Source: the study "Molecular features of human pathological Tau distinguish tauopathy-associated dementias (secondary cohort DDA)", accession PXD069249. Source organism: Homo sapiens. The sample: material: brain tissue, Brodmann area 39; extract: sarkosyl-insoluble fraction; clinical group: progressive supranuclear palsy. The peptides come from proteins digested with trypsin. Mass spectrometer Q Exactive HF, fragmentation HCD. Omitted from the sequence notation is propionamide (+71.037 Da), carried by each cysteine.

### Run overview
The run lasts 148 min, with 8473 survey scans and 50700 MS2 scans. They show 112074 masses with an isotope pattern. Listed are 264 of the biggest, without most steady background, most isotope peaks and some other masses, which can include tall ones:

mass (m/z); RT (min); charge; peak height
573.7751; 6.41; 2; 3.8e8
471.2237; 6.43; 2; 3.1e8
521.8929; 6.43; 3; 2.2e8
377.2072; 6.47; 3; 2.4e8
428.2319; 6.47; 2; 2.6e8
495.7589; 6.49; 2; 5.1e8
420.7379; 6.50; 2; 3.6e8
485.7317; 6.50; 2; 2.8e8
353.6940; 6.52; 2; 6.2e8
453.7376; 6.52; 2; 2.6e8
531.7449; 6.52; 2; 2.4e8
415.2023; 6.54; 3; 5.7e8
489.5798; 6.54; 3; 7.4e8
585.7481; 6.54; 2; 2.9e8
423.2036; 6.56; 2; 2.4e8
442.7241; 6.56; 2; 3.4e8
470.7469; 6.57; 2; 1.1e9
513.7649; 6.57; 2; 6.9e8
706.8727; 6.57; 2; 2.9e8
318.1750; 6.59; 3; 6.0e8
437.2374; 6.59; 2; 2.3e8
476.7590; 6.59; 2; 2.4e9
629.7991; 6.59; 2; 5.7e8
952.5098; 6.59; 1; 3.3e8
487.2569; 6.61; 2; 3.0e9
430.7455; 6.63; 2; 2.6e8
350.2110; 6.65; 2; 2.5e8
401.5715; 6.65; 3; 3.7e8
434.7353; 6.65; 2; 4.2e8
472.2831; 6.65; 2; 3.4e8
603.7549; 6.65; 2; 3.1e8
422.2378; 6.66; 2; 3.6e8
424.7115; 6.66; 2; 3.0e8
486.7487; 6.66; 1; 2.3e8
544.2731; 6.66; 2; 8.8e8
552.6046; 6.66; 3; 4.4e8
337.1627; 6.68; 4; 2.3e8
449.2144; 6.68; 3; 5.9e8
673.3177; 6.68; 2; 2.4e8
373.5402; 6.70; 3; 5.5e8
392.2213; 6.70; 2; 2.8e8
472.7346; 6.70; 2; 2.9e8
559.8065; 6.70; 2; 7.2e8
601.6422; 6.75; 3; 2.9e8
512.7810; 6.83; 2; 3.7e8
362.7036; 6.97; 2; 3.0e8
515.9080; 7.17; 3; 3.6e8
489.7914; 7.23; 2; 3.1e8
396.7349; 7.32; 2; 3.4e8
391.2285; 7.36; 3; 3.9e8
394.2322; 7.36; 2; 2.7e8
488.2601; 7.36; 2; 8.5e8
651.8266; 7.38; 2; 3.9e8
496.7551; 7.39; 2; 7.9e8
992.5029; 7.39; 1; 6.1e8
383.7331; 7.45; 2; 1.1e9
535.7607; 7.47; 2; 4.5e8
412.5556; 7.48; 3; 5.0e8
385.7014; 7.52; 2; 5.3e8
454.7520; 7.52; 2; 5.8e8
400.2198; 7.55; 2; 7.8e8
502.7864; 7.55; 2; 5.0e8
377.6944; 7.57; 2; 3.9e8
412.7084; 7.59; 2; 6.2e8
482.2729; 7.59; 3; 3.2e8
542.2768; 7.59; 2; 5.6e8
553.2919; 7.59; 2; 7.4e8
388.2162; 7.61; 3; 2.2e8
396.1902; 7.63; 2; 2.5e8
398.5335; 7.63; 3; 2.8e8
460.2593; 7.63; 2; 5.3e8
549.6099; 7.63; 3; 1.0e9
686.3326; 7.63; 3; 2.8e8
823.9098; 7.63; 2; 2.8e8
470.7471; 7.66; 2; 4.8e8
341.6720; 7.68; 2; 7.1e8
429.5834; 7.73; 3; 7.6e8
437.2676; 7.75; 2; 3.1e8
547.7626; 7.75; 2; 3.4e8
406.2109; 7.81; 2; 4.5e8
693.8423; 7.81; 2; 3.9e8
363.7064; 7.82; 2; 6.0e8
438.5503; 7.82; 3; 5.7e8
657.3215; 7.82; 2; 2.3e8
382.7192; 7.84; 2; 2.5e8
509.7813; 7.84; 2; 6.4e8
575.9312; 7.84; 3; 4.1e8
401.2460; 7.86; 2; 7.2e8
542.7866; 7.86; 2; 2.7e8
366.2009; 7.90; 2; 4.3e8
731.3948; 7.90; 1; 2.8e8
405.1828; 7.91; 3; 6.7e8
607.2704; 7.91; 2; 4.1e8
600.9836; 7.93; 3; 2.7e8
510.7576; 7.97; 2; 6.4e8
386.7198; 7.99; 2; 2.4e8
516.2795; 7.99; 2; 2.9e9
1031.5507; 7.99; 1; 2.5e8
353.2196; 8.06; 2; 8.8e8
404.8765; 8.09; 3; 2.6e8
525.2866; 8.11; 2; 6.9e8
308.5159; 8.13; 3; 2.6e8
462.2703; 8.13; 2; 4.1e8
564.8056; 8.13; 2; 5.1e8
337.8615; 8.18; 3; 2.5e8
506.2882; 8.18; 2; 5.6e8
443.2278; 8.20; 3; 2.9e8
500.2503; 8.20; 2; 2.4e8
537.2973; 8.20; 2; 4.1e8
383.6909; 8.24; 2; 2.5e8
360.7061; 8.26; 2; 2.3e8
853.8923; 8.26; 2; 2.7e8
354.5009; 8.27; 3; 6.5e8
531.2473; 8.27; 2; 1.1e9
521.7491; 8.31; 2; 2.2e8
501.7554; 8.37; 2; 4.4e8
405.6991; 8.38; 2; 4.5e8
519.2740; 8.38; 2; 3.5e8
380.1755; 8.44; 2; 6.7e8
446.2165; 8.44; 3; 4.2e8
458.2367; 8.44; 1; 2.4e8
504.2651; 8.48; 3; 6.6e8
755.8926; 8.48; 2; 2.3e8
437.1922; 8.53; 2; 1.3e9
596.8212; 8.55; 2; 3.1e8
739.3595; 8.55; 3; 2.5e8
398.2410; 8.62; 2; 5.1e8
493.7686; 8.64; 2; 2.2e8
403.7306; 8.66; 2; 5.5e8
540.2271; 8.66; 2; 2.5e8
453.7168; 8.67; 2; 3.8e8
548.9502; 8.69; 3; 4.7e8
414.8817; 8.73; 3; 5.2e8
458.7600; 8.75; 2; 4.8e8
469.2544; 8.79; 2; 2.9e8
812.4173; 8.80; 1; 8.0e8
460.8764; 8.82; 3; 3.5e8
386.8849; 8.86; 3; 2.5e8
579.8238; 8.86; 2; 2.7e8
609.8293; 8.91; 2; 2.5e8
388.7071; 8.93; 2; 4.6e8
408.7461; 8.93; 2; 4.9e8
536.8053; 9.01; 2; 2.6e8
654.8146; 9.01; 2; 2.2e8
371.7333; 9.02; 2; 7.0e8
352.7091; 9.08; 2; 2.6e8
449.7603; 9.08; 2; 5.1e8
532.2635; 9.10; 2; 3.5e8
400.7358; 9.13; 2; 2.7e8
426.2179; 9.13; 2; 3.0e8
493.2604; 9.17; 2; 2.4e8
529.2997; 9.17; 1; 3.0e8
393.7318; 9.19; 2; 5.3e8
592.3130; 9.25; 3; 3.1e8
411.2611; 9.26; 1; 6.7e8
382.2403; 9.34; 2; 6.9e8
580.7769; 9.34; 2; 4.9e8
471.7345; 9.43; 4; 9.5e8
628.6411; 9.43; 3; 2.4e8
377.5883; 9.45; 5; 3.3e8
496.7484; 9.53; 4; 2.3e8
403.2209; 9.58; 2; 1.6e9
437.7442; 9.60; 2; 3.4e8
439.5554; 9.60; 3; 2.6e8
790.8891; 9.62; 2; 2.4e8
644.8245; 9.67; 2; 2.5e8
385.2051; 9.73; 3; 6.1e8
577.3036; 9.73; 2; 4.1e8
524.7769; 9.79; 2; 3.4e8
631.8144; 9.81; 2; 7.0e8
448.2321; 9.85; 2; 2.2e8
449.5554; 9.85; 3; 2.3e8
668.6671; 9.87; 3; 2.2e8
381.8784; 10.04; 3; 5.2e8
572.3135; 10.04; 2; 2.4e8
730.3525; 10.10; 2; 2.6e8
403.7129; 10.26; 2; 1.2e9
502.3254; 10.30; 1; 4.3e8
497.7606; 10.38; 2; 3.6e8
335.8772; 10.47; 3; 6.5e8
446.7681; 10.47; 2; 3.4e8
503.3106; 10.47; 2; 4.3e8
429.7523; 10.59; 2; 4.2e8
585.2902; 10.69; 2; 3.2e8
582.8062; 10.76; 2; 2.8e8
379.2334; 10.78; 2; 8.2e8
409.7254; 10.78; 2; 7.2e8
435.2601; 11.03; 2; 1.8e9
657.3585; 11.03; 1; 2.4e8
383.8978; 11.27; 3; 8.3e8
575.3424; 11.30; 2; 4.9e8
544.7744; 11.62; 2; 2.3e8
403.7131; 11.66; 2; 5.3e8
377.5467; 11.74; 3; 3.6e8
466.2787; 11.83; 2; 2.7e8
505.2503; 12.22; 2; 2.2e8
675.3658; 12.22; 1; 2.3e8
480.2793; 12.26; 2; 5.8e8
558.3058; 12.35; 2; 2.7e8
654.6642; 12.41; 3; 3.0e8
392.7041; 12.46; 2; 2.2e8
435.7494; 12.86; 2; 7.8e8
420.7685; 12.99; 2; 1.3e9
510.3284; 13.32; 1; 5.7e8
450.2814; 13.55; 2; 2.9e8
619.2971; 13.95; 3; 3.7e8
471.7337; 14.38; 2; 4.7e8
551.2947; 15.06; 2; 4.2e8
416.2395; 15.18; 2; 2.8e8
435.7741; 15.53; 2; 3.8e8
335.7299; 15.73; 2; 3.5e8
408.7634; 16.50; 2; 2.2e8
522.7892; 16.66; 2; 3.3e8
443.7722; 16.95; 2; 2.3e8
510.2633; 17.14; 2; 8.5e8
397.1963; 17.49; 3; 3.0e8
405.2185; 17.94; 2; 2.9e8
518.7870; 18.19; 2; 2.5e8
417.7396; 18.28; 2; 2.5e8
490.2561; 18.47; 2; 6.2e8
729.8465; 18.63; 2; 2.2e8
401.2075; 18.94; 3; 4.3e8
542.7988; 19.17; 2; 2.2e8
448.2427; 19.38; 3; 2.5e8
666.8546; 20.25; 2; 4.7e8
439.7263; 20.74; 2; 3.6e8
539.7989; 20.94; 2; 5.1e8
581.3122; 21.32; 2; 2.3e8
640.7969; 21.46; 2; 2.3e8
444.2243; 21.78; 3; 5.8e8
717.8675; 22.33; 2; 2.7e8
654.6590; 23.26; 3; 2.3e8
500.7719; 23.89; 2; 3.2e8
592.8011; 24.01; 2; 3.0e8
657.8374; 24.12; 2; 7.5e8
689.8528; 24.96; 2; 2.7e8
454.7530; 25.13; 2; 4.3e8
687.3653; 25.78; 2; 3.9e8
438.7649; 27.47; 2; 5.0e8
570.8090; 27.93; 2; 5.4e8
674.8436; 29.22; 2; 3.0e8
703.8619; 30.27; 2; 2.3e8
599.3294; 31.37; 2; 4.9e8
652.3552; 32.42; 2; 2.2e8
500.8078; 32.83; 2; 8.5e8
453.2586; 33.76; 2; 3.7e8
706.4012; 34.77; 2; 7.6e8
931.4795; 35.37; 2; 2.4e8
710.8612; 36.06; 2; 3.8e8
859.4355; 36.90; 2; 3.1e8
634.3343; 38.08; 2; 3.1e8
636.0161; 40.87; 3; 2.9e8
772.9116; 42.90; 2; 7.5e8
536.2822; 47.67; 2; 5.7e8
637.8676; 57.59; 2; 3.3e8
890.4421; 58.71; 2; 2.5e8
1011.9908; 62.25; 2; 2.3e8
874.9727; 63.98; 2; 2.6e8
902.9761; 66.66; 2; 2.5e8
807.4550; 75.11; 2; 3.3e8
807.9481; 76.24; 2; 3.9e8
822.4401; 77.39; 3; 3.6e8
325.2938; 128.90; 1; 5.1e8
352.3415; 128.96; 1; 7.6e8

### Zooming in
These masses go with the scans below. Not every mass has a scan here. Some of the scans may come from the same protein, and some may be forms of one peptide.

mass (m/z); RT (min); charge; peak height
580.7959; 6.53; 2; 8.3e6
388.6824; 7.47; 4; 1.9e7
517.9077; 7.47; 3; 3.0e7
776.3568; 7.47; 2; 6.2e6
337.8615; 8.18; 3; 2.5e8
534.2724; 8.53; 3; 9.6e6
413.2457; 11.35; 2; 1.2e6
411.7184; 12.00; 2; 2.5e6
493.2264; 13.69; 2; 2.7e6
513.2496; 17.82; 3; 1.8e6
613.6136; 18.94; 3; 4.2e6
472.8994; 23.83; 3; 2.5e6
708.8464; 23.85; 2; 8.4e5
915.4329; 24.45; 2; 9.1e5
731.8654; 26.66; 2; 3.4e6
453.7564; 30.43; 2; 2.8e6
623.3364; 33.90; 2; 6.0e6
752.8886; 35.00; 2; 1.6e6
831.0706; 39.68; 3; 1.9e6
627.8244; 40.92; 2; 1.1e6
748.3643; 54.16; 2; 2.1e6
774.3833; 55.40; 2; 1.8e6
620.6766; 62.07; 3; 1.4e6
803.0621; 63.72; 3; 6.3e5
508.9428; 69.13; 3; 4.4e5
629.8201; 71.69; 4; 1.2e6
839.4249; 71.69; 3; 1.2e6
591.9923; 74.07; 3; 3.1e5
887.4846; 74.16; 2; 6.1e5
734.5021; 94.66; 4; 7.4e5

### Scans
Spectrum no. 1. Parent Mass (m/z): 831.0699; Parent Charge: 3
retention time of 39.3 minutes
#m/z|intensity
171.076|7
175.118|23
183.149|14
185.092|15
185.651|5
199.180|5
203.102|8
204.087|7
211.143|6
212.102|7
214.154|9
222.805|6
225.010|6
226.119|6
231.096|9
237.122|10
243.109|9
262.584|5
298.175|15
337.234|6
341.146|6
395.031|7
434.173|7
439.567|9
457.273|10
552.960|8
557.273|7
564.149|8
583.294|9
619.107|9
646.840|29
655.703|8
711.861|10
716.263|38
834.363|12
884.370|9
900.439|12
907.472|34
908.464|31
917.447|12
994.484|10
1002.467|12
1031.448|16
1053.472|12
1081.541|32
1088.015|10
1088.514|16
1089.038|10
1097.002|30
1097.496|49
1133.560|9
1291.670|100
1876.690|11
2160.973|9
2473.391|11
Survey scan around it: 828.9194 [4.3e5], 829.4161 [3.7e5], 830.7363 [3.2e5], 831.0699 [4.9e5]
Best candidate: TTLPQDCSNPAPLSSPLNGVHDR isolated at M+1 (confidence 0.60) or TTLPQDCSN(+0.98)PAPLSSPLNGVHDR (confidence 0.25) or TTLPQ(+0.98)DCSNPAPLSSPLNGVHDR (confidence 0.05)
Fragment assignments (first sequence): 175.118 (y1), 583.294 (y5), 907.472 (y8), 1081.541 (y10), 1291.670 (y12), 1088.015 (y20++), 203.102 (b2), 1031.448 (b9), 185.092 (b2-H2O), 298.175 (b3-H2O), 341.146 (int PQD), 716.263 (int PQDCSN), 1088.514 (y20++ 13C)

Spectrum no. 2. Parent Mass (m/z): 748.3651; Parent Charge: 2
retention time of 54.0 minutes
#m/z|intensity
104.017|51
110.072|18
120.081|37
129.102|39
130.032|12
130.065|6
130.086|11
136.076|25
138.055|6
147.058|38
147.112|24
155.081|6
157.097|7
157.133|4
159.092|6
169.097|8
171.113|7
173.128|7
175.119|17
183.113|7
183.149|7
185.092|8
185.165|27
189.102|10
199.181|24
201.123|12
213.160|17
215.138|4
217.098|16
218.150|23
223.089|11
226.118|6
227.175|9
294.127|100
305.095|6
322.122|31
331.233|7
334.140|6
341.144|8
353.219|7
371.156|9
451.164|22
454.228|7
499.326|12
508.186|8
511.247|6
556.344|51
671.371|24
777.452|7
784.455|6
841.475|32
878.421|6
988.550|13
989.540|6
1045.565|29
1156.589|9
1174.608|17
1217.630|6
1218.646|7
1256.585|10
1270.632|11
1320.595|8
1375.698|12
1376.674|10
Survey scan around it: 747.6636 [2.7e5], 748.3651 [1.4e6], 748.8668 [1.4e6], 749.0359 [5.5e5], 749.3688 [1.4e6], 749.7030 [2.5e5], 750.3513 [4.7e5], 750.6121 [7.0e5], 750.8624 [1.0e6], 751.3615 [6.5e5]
Best candidate: CFEGFGIDGPAIAK (confidence 0.99)
Fragment assignments: 147.112 (y1), 218.150 (y2), 331.233 (y3), 499.326 (y5), 556.344 (y6), 671.371 (y7), 784.455 (y8), 841.475 (y9), 988.550 (y10), 1045.565 (y11), 1174.608 (y12), 322.122 (b2), 451.164 (b3), 508.186 (b4), 129.102 (y1-H2O), 130.086 (y1-NH3), 201.123 (y2-NH3), 1156.589 (y12-H2O), 147.058 (a1), 294.127 (a2), 155.081 (int GP), 169.097 (int PA), 171.113 (int GI), 226.118 (int GPA), 334.140 (int FEG), 341.144 (int DGPA), 353.219 (int PAIA), 120.081 (imm F)

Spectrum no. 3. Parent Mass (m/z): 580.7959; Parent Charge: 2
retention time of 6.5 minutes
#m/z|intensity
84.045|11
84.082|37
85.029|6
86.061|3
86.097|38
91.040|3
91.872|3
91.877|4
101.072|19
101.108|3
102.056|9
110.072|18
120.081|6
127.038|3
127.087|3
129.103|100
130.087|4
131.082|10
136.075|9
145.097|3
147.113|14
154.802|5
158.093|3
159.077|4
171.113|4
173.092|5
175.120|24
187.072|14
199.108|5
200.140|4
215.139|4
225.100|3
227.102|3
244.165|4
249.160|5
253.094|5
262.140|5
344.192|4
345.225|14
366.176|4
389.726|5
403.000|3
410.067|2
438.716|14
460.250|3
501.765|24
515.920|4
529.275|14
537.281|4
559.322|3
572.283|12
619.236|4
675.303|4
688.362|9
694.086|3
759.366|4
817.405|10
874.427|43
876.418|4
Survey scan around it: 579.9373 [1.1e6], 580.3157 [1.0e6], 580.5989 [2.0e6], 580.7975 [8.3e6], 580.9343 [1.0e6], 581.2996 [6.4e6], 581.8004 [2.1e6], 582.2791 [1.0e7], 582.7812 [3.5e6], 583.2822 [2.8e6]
Best candidate: SAKGEEVDVAR (confidence 0.90)
Fragment assignments: 175.120 (y1), 345.225 (y3), 460.250 (y4), 559.322 (y5), 688.362 (y6), 817.405 (y7), 874.427 (y8), 501.765 (y9++), 537.281 (y10++), 159.077 (b2), 344.192 (b4), 158.093 (y1-NH3), 131.082 (a2), 572.283 (parent-NH3++), 84.045 (imm E-H2O), 84.082 (imm K-NH3), 101.108 (imm K), 102.056 (imm E)

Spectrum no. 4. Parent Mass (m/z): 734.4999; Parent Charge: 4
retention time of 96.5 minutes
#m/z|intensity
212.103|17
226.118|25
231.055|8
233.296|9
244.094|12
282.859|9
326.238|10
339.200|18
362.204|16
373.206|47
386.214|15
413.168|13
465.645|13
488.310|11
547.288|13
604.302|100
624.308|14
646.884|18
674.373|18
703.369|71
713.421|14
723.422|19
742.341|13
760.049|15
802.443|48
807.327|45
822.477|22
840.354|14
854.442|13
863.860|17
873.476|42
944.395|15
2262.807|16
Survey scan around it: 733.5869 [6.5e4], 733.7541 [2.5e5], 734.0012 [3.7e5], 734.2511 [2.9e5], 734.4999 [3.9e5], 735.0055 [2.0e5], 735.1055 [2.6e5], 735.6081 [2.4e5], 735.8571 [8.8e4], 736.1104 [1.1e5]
Best candidate: no reliable match

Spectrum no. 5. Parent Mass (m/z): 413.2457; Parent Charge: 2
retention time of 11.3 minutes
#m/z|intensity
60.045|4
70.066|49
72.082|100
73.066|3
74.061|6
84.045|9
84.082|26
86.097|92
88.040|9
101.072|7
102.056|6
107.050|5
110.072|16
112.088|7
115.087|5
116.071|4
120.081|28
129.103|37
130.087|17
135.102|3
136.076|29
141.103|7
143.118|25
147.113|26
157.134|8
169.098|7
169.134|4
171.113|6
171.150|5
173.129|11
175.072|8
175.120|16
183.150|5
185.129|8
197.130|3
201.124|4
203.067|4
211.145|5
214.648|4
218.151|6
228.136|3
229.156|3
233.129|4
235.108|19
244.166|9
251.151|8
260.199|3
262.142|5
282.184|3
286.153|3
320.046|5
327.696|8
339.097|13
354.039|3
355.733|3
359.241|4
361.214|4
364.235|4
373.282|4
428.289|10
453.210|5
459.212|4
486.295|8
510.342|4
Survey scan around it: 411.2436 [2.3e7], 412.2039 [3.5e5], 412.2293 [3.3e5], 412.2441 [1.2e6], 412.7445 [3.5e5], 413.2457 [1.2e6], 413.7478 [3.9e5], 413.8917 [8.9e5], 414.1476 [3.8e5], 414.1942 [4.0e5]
Best candidate: DSLHLLK (confidence 0.99)
Fragment assignments: 147.113 (y1), 260.199 (y2), 373.282 (y3), 510.342 (y4), 355.733 (y6++), 203.067 (b2), 453.210 (b4), 129.103 (y1-H2O), 130.087 (y1-NH3), 88.040 (a1), 175.072 (a2), 364.235 (int LHL), 60.045 (imm S), 84.082 (imm K-NH3), 86.097 (imm L/I), 110.072 (imm H)

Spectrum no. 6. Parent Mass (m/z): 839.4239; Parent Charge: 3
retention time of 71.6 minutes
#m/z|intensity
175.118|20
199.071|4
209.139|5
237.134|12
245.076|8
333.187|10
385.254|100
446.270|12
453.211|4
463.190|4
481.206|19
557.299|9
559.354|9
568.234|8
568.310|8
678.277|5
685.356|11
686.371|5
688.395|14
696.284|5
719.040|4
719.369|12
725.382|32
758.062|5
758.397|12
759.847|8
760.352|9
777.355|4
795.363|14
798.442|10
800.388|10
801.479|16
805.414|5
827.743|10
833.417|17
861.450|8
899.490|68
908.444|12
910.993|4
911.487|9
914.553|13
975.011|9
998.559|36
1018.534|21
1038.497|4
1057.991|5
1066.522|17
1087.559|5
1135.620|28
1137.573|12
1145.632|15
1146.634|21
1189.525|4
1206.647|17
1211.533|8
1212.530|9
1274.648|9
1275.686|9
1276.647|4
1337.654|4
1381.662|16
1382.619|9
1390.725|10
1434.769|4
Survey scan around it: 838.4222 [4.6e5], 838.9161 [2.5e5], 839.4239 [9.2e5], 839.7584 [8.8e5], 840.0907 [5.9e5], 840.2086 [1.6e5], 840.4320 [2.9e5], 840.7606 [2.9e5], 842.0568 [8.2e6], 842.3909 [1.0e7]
Best candidate: EDVHSQVICEVAHVTLQGDPLR (confidence 0.99)
Fragment assignments: 175.118 (y1), 385.254 (y3), 557.299 (y5), 685.356 (y6), 798.442 (y7), 899.490 (y8), 998.559 (y9), 1135.620 (y10), 568.310 (y10++), 1206.647 (y11), 1434.769 (y13), 861.450 (y15++), 910.993 (y16++), 975.011 (y17++), 1018.534 (y18++), 758.062 (y20+++), 245.076 (b2), 481.206 (b4), 568.234 (b5), 696.284 (b6), 795.363 (b7), 908.444 (b8), 1211.533 (b10), 1381.662 (b12), 759.847 (b13++), 1066.522 (b19++), 463.190 (b4-H2O), 678.277 (b6-H2O), 777.355 (b7-H2O), 800.388 (b14-H2O++), 1057.991 (b19-NH3++), 453.211 (a4), 833.417 (parent-H2O+++), 209.139 (int VH-CO), 237.134 (int VH), 758.397 (y20+++ 13C), 760.352 (b13++ 13C), 1212.530 (b10 13C)

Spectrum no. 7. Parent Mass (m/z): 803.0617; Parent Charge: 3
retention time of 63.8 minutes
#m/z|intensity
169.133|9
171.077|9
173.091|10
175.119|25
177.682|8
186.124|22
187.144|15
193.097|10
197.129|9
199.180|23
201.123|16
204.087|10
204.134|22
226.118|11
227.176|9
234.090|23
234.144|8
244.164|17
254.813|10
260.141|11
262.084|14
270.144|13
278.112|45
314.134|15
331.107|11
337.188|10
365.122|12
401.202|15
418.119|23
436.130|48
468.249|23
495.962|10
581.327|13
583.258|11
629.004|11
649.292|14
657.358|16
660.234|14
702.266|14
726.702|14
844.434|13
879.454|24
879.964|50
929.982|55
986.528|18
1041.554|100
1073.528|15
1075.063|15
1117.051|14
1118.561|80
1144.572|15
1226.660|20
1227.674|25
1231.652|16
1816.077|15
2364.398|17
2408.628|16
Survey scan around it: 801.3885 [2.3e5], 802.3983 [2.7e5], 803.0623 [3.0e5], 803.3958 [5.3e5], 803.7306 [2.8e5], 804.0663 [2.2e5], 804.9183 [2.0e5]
Best candidate: CSCLTALDMTGKPVYTLTYGK (confidence 0.99)
Fragment assignments: 204.134 (y2), 468.249 (y4), 581.327 (y5), 1041.554 (y9), 1226.660 (y11), 879.454 (y16++), 929.982 (y17++), 986.528 (y18++), 1117.051 (y20++), 262.084 (b2), 436.130 (b3), 186.124 (y2-H2O), 418.119 (b3-H2O), 234.090 (a2), 401.202 (int TALD), 879.964 (y16++ 13C), 1227.674 (y11 13C)

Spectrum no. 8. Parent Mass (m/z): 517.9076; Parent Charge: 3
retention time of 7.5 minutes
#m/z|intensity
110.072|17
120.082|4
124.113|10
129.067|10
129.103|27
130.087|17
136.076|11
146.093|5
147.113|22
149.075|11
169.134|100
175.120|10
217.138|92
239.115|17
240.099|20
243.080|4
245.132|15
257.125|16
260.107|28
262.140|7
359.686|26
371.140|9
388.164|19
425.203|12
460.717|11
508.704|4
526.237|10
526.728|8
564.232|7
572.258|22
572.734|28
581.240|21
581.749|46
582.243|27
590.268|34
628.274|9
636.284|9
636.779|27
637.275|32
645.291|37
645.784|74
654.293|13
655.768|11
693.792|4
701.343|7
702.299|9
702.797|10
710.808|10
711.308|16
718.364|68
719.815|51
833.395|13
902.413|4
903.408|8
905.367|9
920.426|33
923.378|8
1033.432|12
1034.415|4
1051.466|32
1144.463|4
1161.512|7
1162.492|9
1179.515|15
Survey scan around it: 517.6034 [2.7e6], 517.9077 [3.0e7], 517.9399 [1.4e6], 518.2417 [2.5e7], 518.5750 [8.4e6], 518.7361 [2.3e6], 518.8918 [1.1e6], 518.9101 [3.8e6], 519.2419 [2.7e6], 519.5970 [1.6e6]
Best candidate: IMQQMSDHRYDK (confidence 0.99)
Fragment assignments: 147.113 (y1), 262.140 (y2), 425.203 (y3), 718.364 (y5), 359.686 (y5++), 833.395 (y6), 920.426 (y7), 460.717 (y7++), 1051.466 (y8), 526.237 (y8++), 1179.515 (y9), 590.268 (y9++), 654.293 (y10++), 719.815 (y11++), 245.132 (b2), 645.784 (b10++), 129.103 (y1-H2O), 130.087 (y1-NH3), 701.343 (y5-NH3), 902.413 (y7-H2O), 903.408 (y7-NH3), 1161.512 (y9-H2O), 1162.492 (y9-NH3), 581.749 (y9-NH3++), 645.291 (y10-H2O++), 710.808 (y11-H2O++), 711.308 (y11-NH3++), 702.299 (b6-NH3), 636.779 (b10-H2O++), 637.275 (b10-NH3++), 217.138 (a2), 257.125 (int QQ), 260.107 (int MQ), 388.164 (int MQQ), 572.258 (int DHRY), 110.072 (imm H), 136.076 (imm Y)

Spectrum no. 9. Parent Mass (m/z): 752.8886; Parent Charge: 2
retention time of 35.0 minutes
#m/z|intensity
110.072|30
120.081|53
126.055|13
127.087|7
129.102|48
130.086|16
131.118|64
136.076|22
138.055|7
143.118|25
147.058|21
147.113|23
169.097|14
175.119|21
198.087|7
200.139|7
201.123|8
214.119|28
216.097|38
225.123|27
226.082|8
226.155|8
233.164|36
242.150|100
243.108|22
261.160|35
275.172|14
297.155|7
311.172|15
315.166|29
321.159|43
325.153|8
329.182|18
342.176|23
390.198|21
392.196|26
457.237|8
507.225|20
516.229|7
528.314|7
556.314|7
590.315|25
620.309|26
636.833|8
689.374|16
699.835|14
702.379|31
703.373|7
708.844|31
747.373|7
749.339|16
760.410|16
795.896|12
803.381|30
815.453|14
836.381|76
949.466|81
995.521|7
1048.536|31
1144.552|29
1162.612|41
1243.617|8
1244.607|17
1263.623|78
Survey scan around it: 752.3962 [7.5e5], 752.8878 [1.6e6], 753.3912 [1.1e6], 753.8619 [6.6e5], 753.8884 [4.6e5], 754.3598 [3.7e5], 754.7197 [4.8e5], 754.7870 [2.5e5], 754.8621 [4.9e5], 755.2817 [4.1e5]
Best candidate: LQSQVISELDACK (confidence 0.99)
Fragment assignments: 147.113 (y1), 321.159 (y2), 392.196 (y3), 507.225 (y4), 620.309 (y5), 836.381 (y7), 949.466 (y8), 1048.536 (y9), 1263.623 (y11), 242.150 (b2), 329.182 (b3), 457.237 (b4), 556.314 (b5), 129.102 (y1-H2O), 130.086 (y1-NH3), 225.123 (b2-NH3), 311.172 (b3-H2O), 528.314 (a5), 297.155 (int SQV-H2O), 315.166 (int SQV)

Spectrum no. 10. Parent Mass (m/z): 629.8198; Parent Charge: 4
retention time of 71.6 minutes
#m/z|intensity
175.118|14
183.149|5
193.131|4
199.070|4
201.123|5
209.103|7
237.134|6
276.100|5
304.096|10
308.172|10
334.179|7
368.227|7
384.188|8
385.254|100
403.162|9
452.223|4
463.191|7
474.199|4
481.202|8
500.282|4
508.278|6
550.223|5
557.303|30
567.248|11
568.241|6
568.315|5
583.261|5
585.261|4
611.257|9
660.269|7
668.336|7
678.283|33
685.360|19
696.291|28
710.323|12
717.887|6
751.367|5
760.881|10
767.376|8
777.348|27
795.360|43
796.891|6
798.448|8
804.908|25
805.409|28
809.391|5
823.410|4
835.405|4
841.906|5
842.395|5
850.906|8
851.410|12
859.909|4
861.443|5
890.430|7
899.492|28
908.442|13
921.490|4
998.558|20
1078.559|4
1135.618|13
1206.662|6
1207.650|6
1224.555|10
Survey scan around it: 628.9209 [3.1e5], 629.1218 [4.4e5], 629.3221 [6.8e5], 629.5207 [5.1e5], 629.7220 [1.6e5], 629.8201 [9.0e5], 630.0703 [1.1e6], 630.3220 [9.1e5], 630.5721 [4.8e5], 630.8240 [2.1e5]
The same neutral mass as scan 6, at another charge and at about the same time. Recurring here: that scan's y6, y7, y8, y9, y10, y10++, y11 and y15++.
Best candidate: EDVHSQVICEVAHVTLQGDPLR (confidence 0.99)
Fragment assignments: 175.118 (y1), 385.254 (y3), 193.131 (y3++), 500.282 (y4), 557.303 (y5), 685.360 (y6), 798.448 (y7), 899.492 (y8), 998.558 (y9), 1135.618 (y10), 568.315 (y10++), 1206.662 (y11), 717.887 (y13++), 804.908 (y14++), 861.443 (y15++), 481.202 (b4), 696.291 (b6), 795.360 (b7), 908.442 (b8), 809.391 (b14++), 859.909 (b15++), 368.227 (y3-NH3), 668.336 (y6-NH3), 334.179 (y6-H2O++), 463.191 (b4-H2O), 550.223 (b5-H2O), 678.283 (b6-H2O), 777.348 (b7-H2O), 890.430 (b8-H2O), 850.906 (b15-H2O++), 201.123 (int VT), 209.103 (int AH), 237.134 (int VH), 276.100 (int CE-CO), 304.096 (int CE), 308.172 (int VAH), 403.162 (int CEV), 452.223 (int VHSQ), 474.199 (int CEVA), 805.409 (y14++ 13C), 851.410 (b15-H2O++ 13C)

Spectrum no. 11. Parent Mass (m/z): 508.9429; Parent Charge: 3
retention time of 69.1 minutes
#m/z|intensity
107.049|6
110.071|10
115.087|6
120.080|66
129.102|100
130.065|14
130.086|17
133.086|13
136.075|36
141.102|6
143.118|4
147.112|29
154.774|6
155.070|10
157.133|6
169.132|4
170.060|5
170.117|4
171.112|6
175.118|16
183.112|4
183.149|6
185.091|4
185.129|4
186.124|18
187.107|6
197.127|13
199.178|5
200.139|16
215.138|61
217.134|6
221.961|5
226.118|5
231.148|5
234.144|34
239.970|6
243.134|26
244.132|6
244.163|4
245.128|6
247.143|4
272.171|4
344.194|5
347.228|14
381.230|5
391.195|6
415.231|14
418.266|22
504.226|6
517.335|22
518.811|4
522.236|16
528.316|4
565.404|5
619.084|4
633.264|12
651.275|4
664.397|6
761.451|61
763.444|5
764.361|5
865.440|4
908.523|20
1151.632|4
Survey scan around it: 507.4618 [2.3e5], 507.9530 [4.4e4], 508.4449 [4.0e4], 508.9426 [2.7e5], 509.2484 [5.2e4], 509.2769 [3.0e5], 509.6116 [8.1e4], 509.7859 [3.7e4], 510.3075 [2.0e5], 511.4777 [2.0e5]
Best candidate: LEMDKFPFVALSK (confidence 0.99)
Fragment assignments: 147.112 (y1), 234.144 (y2), 347.228 (y3), 418.266 (y4), 517.335 (y5), 664.397 (y6), 761.451 (y7), 381.230 (y7++), 908.523 (y8), 518.811 (y9++), 1151.632 (y10), 243.134 (b2), 764.361 (b6), 129.102 (y1-H2O), 130.086 (y1-NH3), 215.138 (a2), 143.118 (int VA-CO), 157.133 (int AL-CO), 171.112 (int VA), 185.129 (int AL), 217.134 (int FP-CO), 245.128 (int FP), 247.143 (int FV), 344.194 (int PFV), 391.195 (int DKF), 415.231 (int PFVA), 522.236 (int MDKF), 528.316 (int PFVAL), 120.080 (imm F)

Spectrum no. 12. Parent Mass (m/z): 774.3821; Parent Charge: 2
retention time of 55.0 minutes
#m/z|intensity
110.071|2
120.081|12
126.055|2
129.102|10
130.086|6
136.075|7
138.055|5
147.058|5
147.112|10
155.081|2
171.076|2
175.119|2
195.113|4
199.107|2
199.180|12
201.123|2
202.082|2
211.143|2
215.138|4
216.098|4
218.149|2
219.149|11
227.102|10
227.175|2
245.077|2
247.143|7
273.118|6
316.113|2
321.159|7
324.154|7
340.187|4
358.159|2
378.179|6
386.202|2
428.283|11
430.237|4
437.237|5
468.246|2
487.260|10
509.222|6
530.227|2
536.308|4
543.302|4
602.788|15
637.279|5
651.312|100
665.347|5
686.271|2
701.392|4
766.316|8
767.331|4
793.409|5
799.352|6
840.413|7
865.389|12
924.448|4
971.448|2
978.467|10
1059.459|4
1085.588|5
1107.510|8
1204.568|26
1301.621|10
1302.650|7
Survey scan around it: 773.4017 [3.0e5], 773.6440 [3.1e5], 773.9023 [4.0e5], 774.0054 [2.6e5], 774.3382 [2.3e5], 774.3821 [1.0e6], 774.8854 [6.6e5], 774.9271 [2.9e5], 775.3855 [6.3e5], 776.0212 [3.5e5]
Best candidate: VFPPEIVEQMGCK (confidence 0.99)
Fragment assignments: 147.112 (y1), 321.159 (y2), 378.179 (y3), 509.222 (y4), 637.279 (y5), 766.316 (y6), 865.389 (y7), 978.467 (y8), 1107.510 (y9), 1204.568 (y10), 602.788 (y10++), 1301.621 (y11), 651.312 (y11++), 247.143 (b2), 129.102 (y1-H2O), 130.086 (y1-NH3), 219.149 (a2), 195.113 (int PP), 199.107 (int PE-CO), 227.102 (int PE), 324.154 (int PPE), 340.187 (int PEI), 437.237 (int PPEI), 536.308 (int PPEIV), 665.347 (int PPEIVE), 120.081 (imm F)

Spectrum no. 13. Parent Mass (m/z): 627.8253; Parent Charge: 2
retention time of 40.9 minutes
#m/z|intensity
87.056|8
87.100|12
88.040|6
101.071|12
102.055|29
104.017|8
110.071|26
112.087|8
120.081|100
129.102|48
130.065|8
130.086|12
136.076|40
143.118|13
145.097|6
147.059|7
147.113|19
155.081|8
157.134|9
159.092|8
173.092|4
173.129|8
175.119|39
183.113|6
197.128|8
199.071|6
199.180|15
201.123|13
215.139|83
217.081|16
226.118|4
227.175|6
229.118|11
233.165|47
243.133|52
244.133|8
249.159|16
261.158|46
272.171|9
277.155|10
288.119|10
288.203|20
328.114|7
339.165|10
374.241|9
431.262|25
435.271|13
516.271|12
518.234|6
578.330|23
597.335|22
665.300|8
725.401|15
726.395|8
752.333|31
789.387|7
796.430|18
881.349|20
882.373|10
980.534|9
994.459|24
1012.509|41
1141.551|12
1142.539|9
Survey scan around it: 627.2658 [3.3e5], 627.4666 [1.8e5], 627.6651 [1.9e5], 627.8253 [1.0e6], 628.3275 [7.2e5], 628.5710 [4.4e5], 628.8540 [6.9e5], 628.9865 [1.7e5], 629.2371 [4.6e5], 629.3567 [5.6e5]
Best candidate: IESEAFFGLNK (confidence 0.99)
Fragment assignments: 147.113 (y1), 261.158 (y2), 374.241 (y3), 431.262 (y4), 578.330 (y5), 725.401 (y6), 796.430 (y7), 1012.509 (y9), 1141.551 (y10), 243.133 (b2), 129.102 (y1-H2O), 130.086 (y1-NH3), 244.133 (y2-NH3), 215.139 (a2), 288.119 (int SEA), 87.056 (imm N), 102.055 (imm E), 120.081 (imm F)

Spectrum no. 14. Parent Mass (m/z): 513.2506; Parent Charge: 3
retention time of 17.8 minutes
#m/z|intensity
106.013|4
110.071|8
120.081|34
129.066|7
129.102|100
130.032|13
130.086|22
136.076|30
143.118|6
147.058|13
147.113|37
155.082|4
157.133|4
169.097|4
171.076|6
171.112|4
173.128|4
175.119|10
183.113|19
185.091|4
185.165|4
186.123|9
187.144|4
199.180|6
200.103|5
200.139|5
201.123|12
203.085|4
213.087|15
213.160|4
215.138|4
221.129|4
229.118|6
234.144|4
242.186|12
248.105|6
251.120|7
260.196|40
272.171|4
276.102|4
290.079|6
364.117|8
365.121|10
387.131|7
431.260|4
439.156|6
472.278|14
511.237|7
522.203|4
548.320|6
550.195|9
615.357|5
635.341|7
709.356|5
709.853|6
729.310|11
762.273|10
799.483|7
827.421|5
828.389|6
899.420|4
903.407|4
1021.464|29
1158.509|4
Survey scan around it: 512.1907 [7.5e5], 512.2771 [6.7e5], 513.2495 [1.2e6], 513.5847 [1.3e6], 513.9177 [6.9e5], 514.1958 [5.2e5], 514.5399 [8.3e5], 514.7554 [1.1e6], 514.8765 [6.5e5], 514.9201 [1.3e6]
Best candidate: CTLKPCDYPDIK (confidence 0.99)
Fragment assignments: 147.113 (y1), 260.196 (y2), 472.278 (y4), 635.341 (y5), 1021.464 (y8), 511.237 (y8++), 276.102 (b2), 903.407 (b7), 129.102 (y1-H2O), 130.086 (y1-NH3), 242.186 (y2-H2O), 147.058 (a1), 248.105 (a2), 387.131 (int PCD), 550.195 (int PCDY), 762.273 (int PCDYPD), 136.076 (imm Y)

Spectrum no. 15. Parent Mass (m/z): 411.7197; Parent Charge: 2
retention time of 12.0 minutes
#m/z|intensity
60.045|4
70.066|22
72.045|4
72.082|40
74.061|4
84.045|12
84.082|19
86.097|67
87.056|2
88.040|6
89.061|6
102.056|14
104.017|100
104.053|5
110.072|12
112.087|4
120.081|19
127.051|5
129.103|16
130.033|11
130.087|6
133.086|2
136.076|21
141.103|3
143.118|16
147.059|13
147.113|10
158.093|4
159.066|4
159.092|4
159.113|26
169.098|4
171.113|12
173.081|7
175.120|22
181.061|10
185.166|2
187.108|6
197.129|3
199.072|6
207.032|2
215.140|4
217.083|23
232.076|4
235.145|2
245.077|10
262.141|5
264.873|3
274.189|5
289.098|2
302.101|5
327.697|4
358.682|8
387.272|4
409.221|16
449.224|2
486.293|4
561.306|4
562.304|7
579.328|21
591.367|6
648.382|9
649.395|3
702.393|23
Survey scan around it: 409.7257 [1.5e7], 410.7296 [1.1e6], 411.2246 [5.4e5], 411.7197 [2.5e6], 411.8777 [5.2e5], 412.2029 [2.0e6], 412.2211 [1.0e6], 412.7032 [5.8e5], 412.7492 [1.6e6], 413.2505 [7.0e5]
Best candidate: CGGFLVR (confidence 0.99)
Fragment assignments: 175.120 (y1), 274.189 (y2), 387.272 (y3), 591.367 (y5), 648.382 (y6), 232.076 (b2), 289.098 (b3), 158.093 (y1-NH3), 147.059 (a1), 72.082 (imm V), 86.097 (imm L/I), 112.087 (imm R-NH3), 120.081 (imm F)

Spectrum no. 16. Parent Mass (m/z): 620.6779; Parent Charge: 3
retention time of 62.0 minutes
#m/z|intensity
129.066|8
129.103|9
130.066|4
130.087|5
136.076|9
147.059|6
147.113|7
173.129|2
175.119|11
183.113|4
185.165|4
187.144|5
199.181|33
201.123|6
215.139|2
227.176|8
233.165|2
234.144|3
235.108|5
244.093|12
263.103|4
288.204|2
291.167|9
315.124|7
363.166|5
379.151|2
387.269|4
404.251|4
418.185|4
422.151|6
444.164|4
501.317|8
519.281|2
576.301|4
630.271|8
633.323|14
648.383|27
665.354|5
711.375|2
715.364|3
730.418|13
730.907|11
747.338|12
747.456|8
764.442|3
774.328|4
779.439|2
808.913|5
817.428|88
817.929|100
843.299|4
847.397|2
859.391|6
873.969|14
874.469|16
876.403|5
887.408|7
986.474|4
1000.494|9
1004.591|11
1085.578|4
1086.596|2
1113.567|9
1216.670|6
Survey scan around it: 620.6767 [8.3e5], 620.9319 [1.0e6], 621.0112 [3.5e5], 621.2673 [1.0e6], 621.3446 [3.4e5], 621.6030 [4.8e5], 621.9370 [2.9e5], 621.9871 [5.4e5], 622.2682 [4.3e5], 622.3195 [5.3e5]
Best candidate: LICSRPDSGLVFNVLR (confidence 0.99)
Fragment assignments: 175.119 (y1), 288.204 (y2), 387.269 (y3), 501.317 (y4), 648.383 (y5), 747.456 (y6), 1004.591 (y9), 1216.670 (y11), 817.428 (y14++), 873.969 (y15++), 227.176 (b2), 1000.494 (b9), 1113.567 (b10), 808.913 (y14-NH3++), 199.181 (a2), 1085.578 (a10), 418.185 (int CSR), 817.929 (y14++ 13C), 874.469 (y15++ 13C)

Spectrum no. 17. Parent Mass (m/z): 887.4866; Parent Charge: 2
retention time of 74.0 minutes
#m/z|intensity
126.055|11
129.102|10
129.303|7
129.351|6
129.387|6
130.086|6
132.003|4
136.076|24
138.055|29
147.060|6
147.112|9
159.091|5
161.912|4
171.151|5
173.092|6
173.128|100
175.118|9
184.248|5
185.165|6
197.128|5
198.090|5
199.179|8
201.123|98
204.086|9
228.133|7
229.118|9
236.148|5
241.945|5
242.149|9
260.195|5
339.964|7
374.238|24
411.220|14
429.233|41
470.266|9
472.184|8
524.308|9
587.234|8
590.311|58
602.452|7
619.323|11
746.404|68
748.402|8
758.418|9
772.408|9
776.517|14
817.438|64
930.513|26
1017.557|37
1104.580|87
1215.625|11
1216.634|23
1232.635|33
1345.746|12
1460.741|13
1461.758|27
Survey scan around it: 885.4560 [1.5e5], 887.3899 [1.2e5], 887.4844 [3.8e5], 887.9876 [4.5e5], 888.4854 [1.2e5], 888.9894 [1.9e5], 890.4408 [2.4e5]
Best candidate: TVLDLQSSLAGVSENLK (confidence 0.99)
Fragment assignments: 147.112 (y1), 260.195 (y2), 374.238 (y3), 590.311 (y5), 746.404 (y7), 817.438 (y8), 930.513 (y9), 1017.557 (y10), 1104.580 (y11), 1232.635 (y12), 1345.746 (y13), 1460.741 (y14), 201.123 (b2), 429.233 (b4), 129.102 (y1-H2O), 130.086 (y1-NH3), 1215.625 (y12-NH3), 411.220 (b4-H2O), 524.308 (b5-H2O), 173.128 (a2), 228.133 (int NL), 229.118 (int LD), 242.149 (int LQ)

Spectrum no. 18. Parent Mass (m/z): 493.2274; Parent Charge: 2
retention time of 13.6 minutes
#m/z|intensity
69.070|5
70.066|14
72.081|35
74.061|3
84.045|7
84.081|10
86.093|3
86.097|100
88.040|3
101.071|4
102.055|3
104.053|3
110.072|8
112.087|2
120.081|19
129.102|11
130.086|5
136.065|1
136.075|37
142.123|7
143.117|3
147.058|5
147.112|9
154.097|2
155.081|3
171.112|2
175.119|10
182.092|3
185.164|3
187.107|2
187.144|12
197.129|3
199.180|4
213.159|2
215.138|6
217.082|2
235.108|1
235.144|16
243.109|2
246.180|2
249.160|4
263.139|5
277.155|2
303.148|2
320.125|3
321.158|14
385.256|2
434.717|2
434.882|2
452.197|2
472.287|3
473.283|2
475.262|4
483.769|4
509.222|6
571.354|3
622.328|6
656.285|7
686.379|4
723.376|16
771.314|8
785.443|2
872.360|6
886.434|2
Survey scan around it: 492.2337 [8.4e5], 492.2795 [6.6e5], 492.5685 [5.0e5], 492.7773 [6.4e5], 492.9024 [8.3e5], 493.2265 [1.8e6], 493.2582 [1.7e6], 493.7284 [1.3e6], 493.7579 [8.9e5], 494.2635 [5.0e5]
Best candidate: ITDFGMCK (confidence 0.99)
Fragment assignments: 147.112 (y1), 321.158 (y2), 452.197 (y3), 509.222 (y4), 656.285 (y5), 771.314 (y6), 872.360 (y7), 215.138 (b2), 129.102 (y1-H2O), 130.086 (y1-NH3), 303.148 (y2-H2O), 197.129 (b2-H2O), 187.144 (a2), 217.082 (int TD), 320.125 (int DFG), 74.061 (imm T), 84.081 (imm K-NH3), 86.097 (imm L/I), 88.040 (imm D), 104.053 (imm M), 120.081 (imm F)
Probably co-isolated: VYTFNSVR (2+, m/z 493.26): 175.119 (y1), 263.139 (b2), 475.262 (y4), 622.328 (y5), 723.376 (y6), 886.434 (y7)

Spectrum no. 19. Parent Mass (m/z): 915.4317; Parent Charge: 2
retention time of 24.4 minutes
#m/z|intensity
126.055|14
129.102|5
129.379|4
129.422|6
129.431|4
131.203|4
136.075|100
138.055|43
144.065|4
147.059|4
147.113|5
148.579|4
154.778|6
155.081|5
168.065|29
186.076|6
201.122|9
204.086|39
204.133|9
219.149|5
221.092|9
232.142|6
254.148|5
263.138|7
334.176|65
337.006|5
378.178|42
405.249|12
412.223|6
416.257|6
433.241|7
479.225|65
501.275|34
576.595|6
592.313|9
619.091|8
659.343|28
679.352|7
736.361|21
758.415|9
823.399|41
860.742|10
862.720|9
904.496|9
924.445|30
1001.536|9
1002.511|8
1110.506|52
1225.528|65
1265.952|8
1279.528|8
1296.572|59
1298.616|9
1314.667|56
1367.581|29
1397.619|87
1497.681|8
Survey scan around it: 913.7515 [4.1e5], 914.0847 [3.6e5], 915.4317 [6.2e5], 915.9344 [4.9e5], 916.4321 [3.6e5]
Best candidate: LGYVTADGETSGSITCGK (confidence 0.99)
Fragment assignments: 147.113 (y1), 204.133 (y2), 378.178 (y3), 479.225 (y4), 592.313 (y5), 679.352 (y6), 736.361 (y7), 823.399 (y8), 924.445 (y9), 1110.506 (y11), 1225.528 (y12), 1296.572 (y13), 1397.619 (y14), 334.176 (b3), 433.241 (b4), 129.102 (y1-H2O), 1279.528 (y13-NH3), 405.249 (a4), 201.122 (int VT), 221.092 (int GY), 263.138 (int YV), 136.075 (imm Y)

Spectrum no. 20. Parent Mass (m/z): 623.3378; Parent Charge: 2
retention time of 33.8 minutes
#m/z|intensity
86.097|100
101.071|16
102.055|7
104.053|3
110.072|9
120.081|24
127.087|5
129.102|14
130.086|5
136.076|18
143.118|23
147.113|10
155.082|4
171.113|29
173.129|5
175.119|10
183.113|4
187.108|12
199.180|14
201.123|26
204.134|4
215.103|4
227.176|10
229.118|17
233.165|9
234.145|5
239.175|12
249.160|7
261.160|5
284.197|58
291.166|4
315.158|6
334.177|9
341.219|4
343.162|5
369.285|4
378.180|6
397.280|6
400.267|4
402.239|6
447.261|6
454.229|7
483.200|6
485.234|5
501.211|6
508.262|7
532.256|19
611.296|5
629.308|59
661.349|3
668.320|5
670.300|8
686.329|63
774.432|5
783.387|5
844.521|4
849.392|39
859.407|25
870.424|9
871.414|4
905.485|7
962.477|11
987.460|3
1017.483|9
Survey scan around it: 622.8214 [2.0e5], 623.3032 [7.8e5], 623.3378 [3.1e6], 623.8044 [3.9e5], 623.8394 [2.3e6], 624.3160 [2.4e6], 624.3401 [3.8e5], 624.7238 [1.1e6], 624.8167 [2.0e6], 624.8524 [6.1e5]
Best candidate: GILLYGPPGCGK (confidence 0.99)
Fragment assignments: 147.113 (y1), 204.134 (y2), 378.180 (y3), 532.256 (y5), 629.308 (y6), 315.158 (y6++), 686.329 (y7), 849.392 (y8), 962.477 (y9), 171.113 (b2), 284.197 (b3), 397.280 (b4), 129.102 (y1-H2O), 130.086 (y1-NH3), 187.108 (y2-NH3), 143.118 (a2), 369.285 (a4), 127.087 (int GP-CO), 155.082 (int GP), 199.180 (int IL-CO), 227.176 (int IL), 334.177 (int LYG), 447.261 (int LLYG), 483.200 (int PPGCG), 86.097 (imm L/I), 136.076 (imm Y)
Probably co-isolated: VEFSLTDYGSK (2+, m/z 623.30): 229.118 (b2), 234.145 (y2), 291.166 (y3), 454.229 (y4), 670.300 (y6), 783.387 (y7), 870.424 (y8), 1017.483 (y9)

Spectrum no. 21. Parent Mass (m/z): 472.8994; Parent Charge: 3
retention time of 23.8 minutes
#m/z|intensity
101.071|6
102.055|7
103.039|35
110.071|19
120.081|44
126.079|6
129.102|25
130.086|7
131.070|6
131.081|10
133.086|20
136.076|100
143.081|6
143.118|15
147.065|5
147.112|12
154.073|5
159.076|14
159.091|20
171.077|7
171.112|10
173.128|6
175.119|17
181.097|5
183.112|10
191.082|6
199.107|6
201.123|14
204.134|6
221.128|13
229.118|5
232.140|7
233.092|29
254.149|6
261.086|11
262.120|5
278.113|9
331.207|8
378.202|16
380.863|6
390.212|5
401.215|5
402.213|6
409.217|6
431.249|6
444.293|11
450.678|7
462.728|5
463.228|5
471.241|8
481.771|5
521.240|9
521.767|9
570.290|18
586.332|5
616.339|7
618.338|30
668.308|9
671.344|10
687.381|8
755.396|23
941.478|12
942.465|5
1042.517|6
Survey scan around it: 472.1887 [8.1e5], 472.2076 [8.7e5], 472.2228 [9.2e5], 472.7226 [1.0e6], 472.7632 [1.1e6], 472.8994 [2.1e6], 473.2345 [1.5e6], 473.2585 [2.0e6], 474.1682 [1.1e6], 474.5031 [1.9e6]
Best candidate: YNPTWHCIVGR (confidence 0.99)
Fragment assignments: 175.119 (y1), 232.140 (y2), 331.207 (y3), 444.293 (y4), 618.338 (y5), 755.396 (y6), 378.202 (y6++), 941.478 (y7), 471.241 (y7++), 1042.517 (y8), 521.767 (y8++), 570.290 (y9++), 278.113 (b2), 462.728 (y7-NH3++), 261.086 (b2-NH3), 171.112 (int PT-CO), 181.097 (int PT-H2O), 199.107 (int PT), 110.071 (imm H), 136.076 (imm Y), 159.091 (imm W), 463.228 (y7-NH3++ 13C)

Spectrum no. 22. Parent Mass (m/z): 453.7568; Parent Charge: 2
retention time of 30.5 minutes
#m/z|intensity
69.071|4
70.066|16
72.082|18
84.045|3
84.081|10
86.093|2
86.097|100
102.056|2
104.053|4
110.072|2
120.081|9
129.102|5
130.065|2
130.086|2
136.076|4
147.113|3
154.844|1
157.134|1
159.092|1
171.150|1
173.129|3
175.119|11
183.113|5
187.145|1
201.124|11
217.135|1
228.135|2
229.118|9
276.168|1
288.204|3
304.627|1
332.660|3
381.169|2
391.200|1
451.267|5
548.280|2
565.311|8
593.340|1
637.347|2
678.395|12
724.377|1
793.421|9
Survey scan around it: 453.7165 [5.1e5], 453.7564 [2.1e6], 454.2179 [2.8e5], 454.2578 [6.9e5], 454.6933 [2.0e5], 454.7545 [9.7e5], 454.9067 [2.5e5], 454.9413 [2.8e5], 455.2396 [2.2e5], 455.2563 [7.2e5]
Best candidate: IDLNYLR (confidence 0.99)
Fragment assignments: 175.119 (y1), 288.204 (y2), 451.267 (y3), 565.311 (y4), 678.395 (y5), 793.421 (y6), 229.118 (b2), 548.280 (y4-NH3), 201.124 (a2), 228.135 (int LN), 391.200 (int LNY), 86.097 (imm L/I), 136.076 (imm Y)

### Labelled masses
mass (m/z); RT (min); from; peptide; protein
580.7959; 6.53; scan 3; SAKGEEVDVAR; DDAH1
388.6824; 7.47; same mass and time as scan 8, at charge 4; IMQQMSDHRYDK; DDAH1
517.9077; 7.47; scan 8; IMQQMSDHRYDK; DDAH1
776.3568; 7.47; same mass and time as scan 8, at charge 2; IMQQMSDHRYDK; DDAH1
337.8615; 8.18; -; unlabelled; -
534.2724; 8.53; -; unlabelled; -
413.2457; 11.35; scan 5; DSLHLLK; EMILIN2
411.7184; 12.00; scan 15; CGGFLVR; CTSG
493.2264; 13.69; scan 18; ITDFGMCK; PRKCG
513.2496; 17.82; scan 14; CTLKPCDYPDIK; CFH
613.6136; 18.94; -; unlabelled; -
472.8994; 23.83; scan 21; YNPTWHCIVGR; DYNLL2 (or a close relative)
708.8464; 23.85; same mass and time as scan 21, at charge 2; YNPTWHCIVGR; DYNLL2 (or a close relative)
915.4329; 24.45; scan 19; LGYVTADGETSGSITCGK; CFH
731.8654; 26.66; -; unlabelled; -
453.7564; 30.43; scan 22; IDLNYLR; NIT1
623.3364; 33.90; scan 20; GILLYGPPGCGK; NSF
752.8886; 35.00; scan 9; LQSQVISELDACK; EMILIN2
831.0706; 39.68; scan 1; TTLPQDCSNPAPLSSPLNGVHDR isolated at M+1 (uncertain); GLB1
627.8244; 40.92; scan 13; IESEAFFGLNK; LRRC17
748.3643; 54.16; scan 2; CFEGFGIDGPAIAK; CFH
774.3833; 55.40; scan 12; VFPPEIVEQMGCK; NSF
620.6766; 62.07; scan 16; LICSRPDSGLVFNVLR; SEMA4D
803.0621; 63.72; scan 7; CSCLTALDMTGKPVYTLTYGK; DIP2B
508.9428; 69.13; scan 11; LEMDKFPFVALSK; ALPL
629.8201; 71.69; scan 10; EDVHSQVICEVAHVTLQGDPLR; SIRPA (or a close relative)
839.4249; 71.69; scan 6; EDVHSQVICEVAHVTLQGDPLR; SIRPA (or a close relative)
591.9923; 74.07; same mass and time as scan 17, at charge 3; TVLDLQSSLAGVSENLK; EMILIN2
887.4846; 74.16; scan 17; TVLDLQSSLAGVSENLK; EMILIN2
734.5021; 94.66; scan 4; unlabelled; -

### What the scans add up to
- Scans 2, 14 and 19: 3 peptides of Complement factor H (CFH, P08603). These scans cover residues 320-331, 479-496 and 959-972 of its 1231 residues.
- Scans 3 and 8: 2 peptides of N(G),N(G)-dimethylarginine dimethylaminohydrolase 1 (DDAH1, O94760). These scans cover residues 32-42 and 200-211 of its 285 residues.
- Scans 5, 9 and 17: 3 peptides of EMILIN-2 (EMILIN2, Q9BXX0). These scans cover residues 197-213, 578-584 and 677-689 of its 1053 residues.
- Scans 12 and 20: 2 peptides of Vesicle-fusing ATPase (NSF, P46459). These scans cover residues 239-251 and 255-266 of its 744 residues.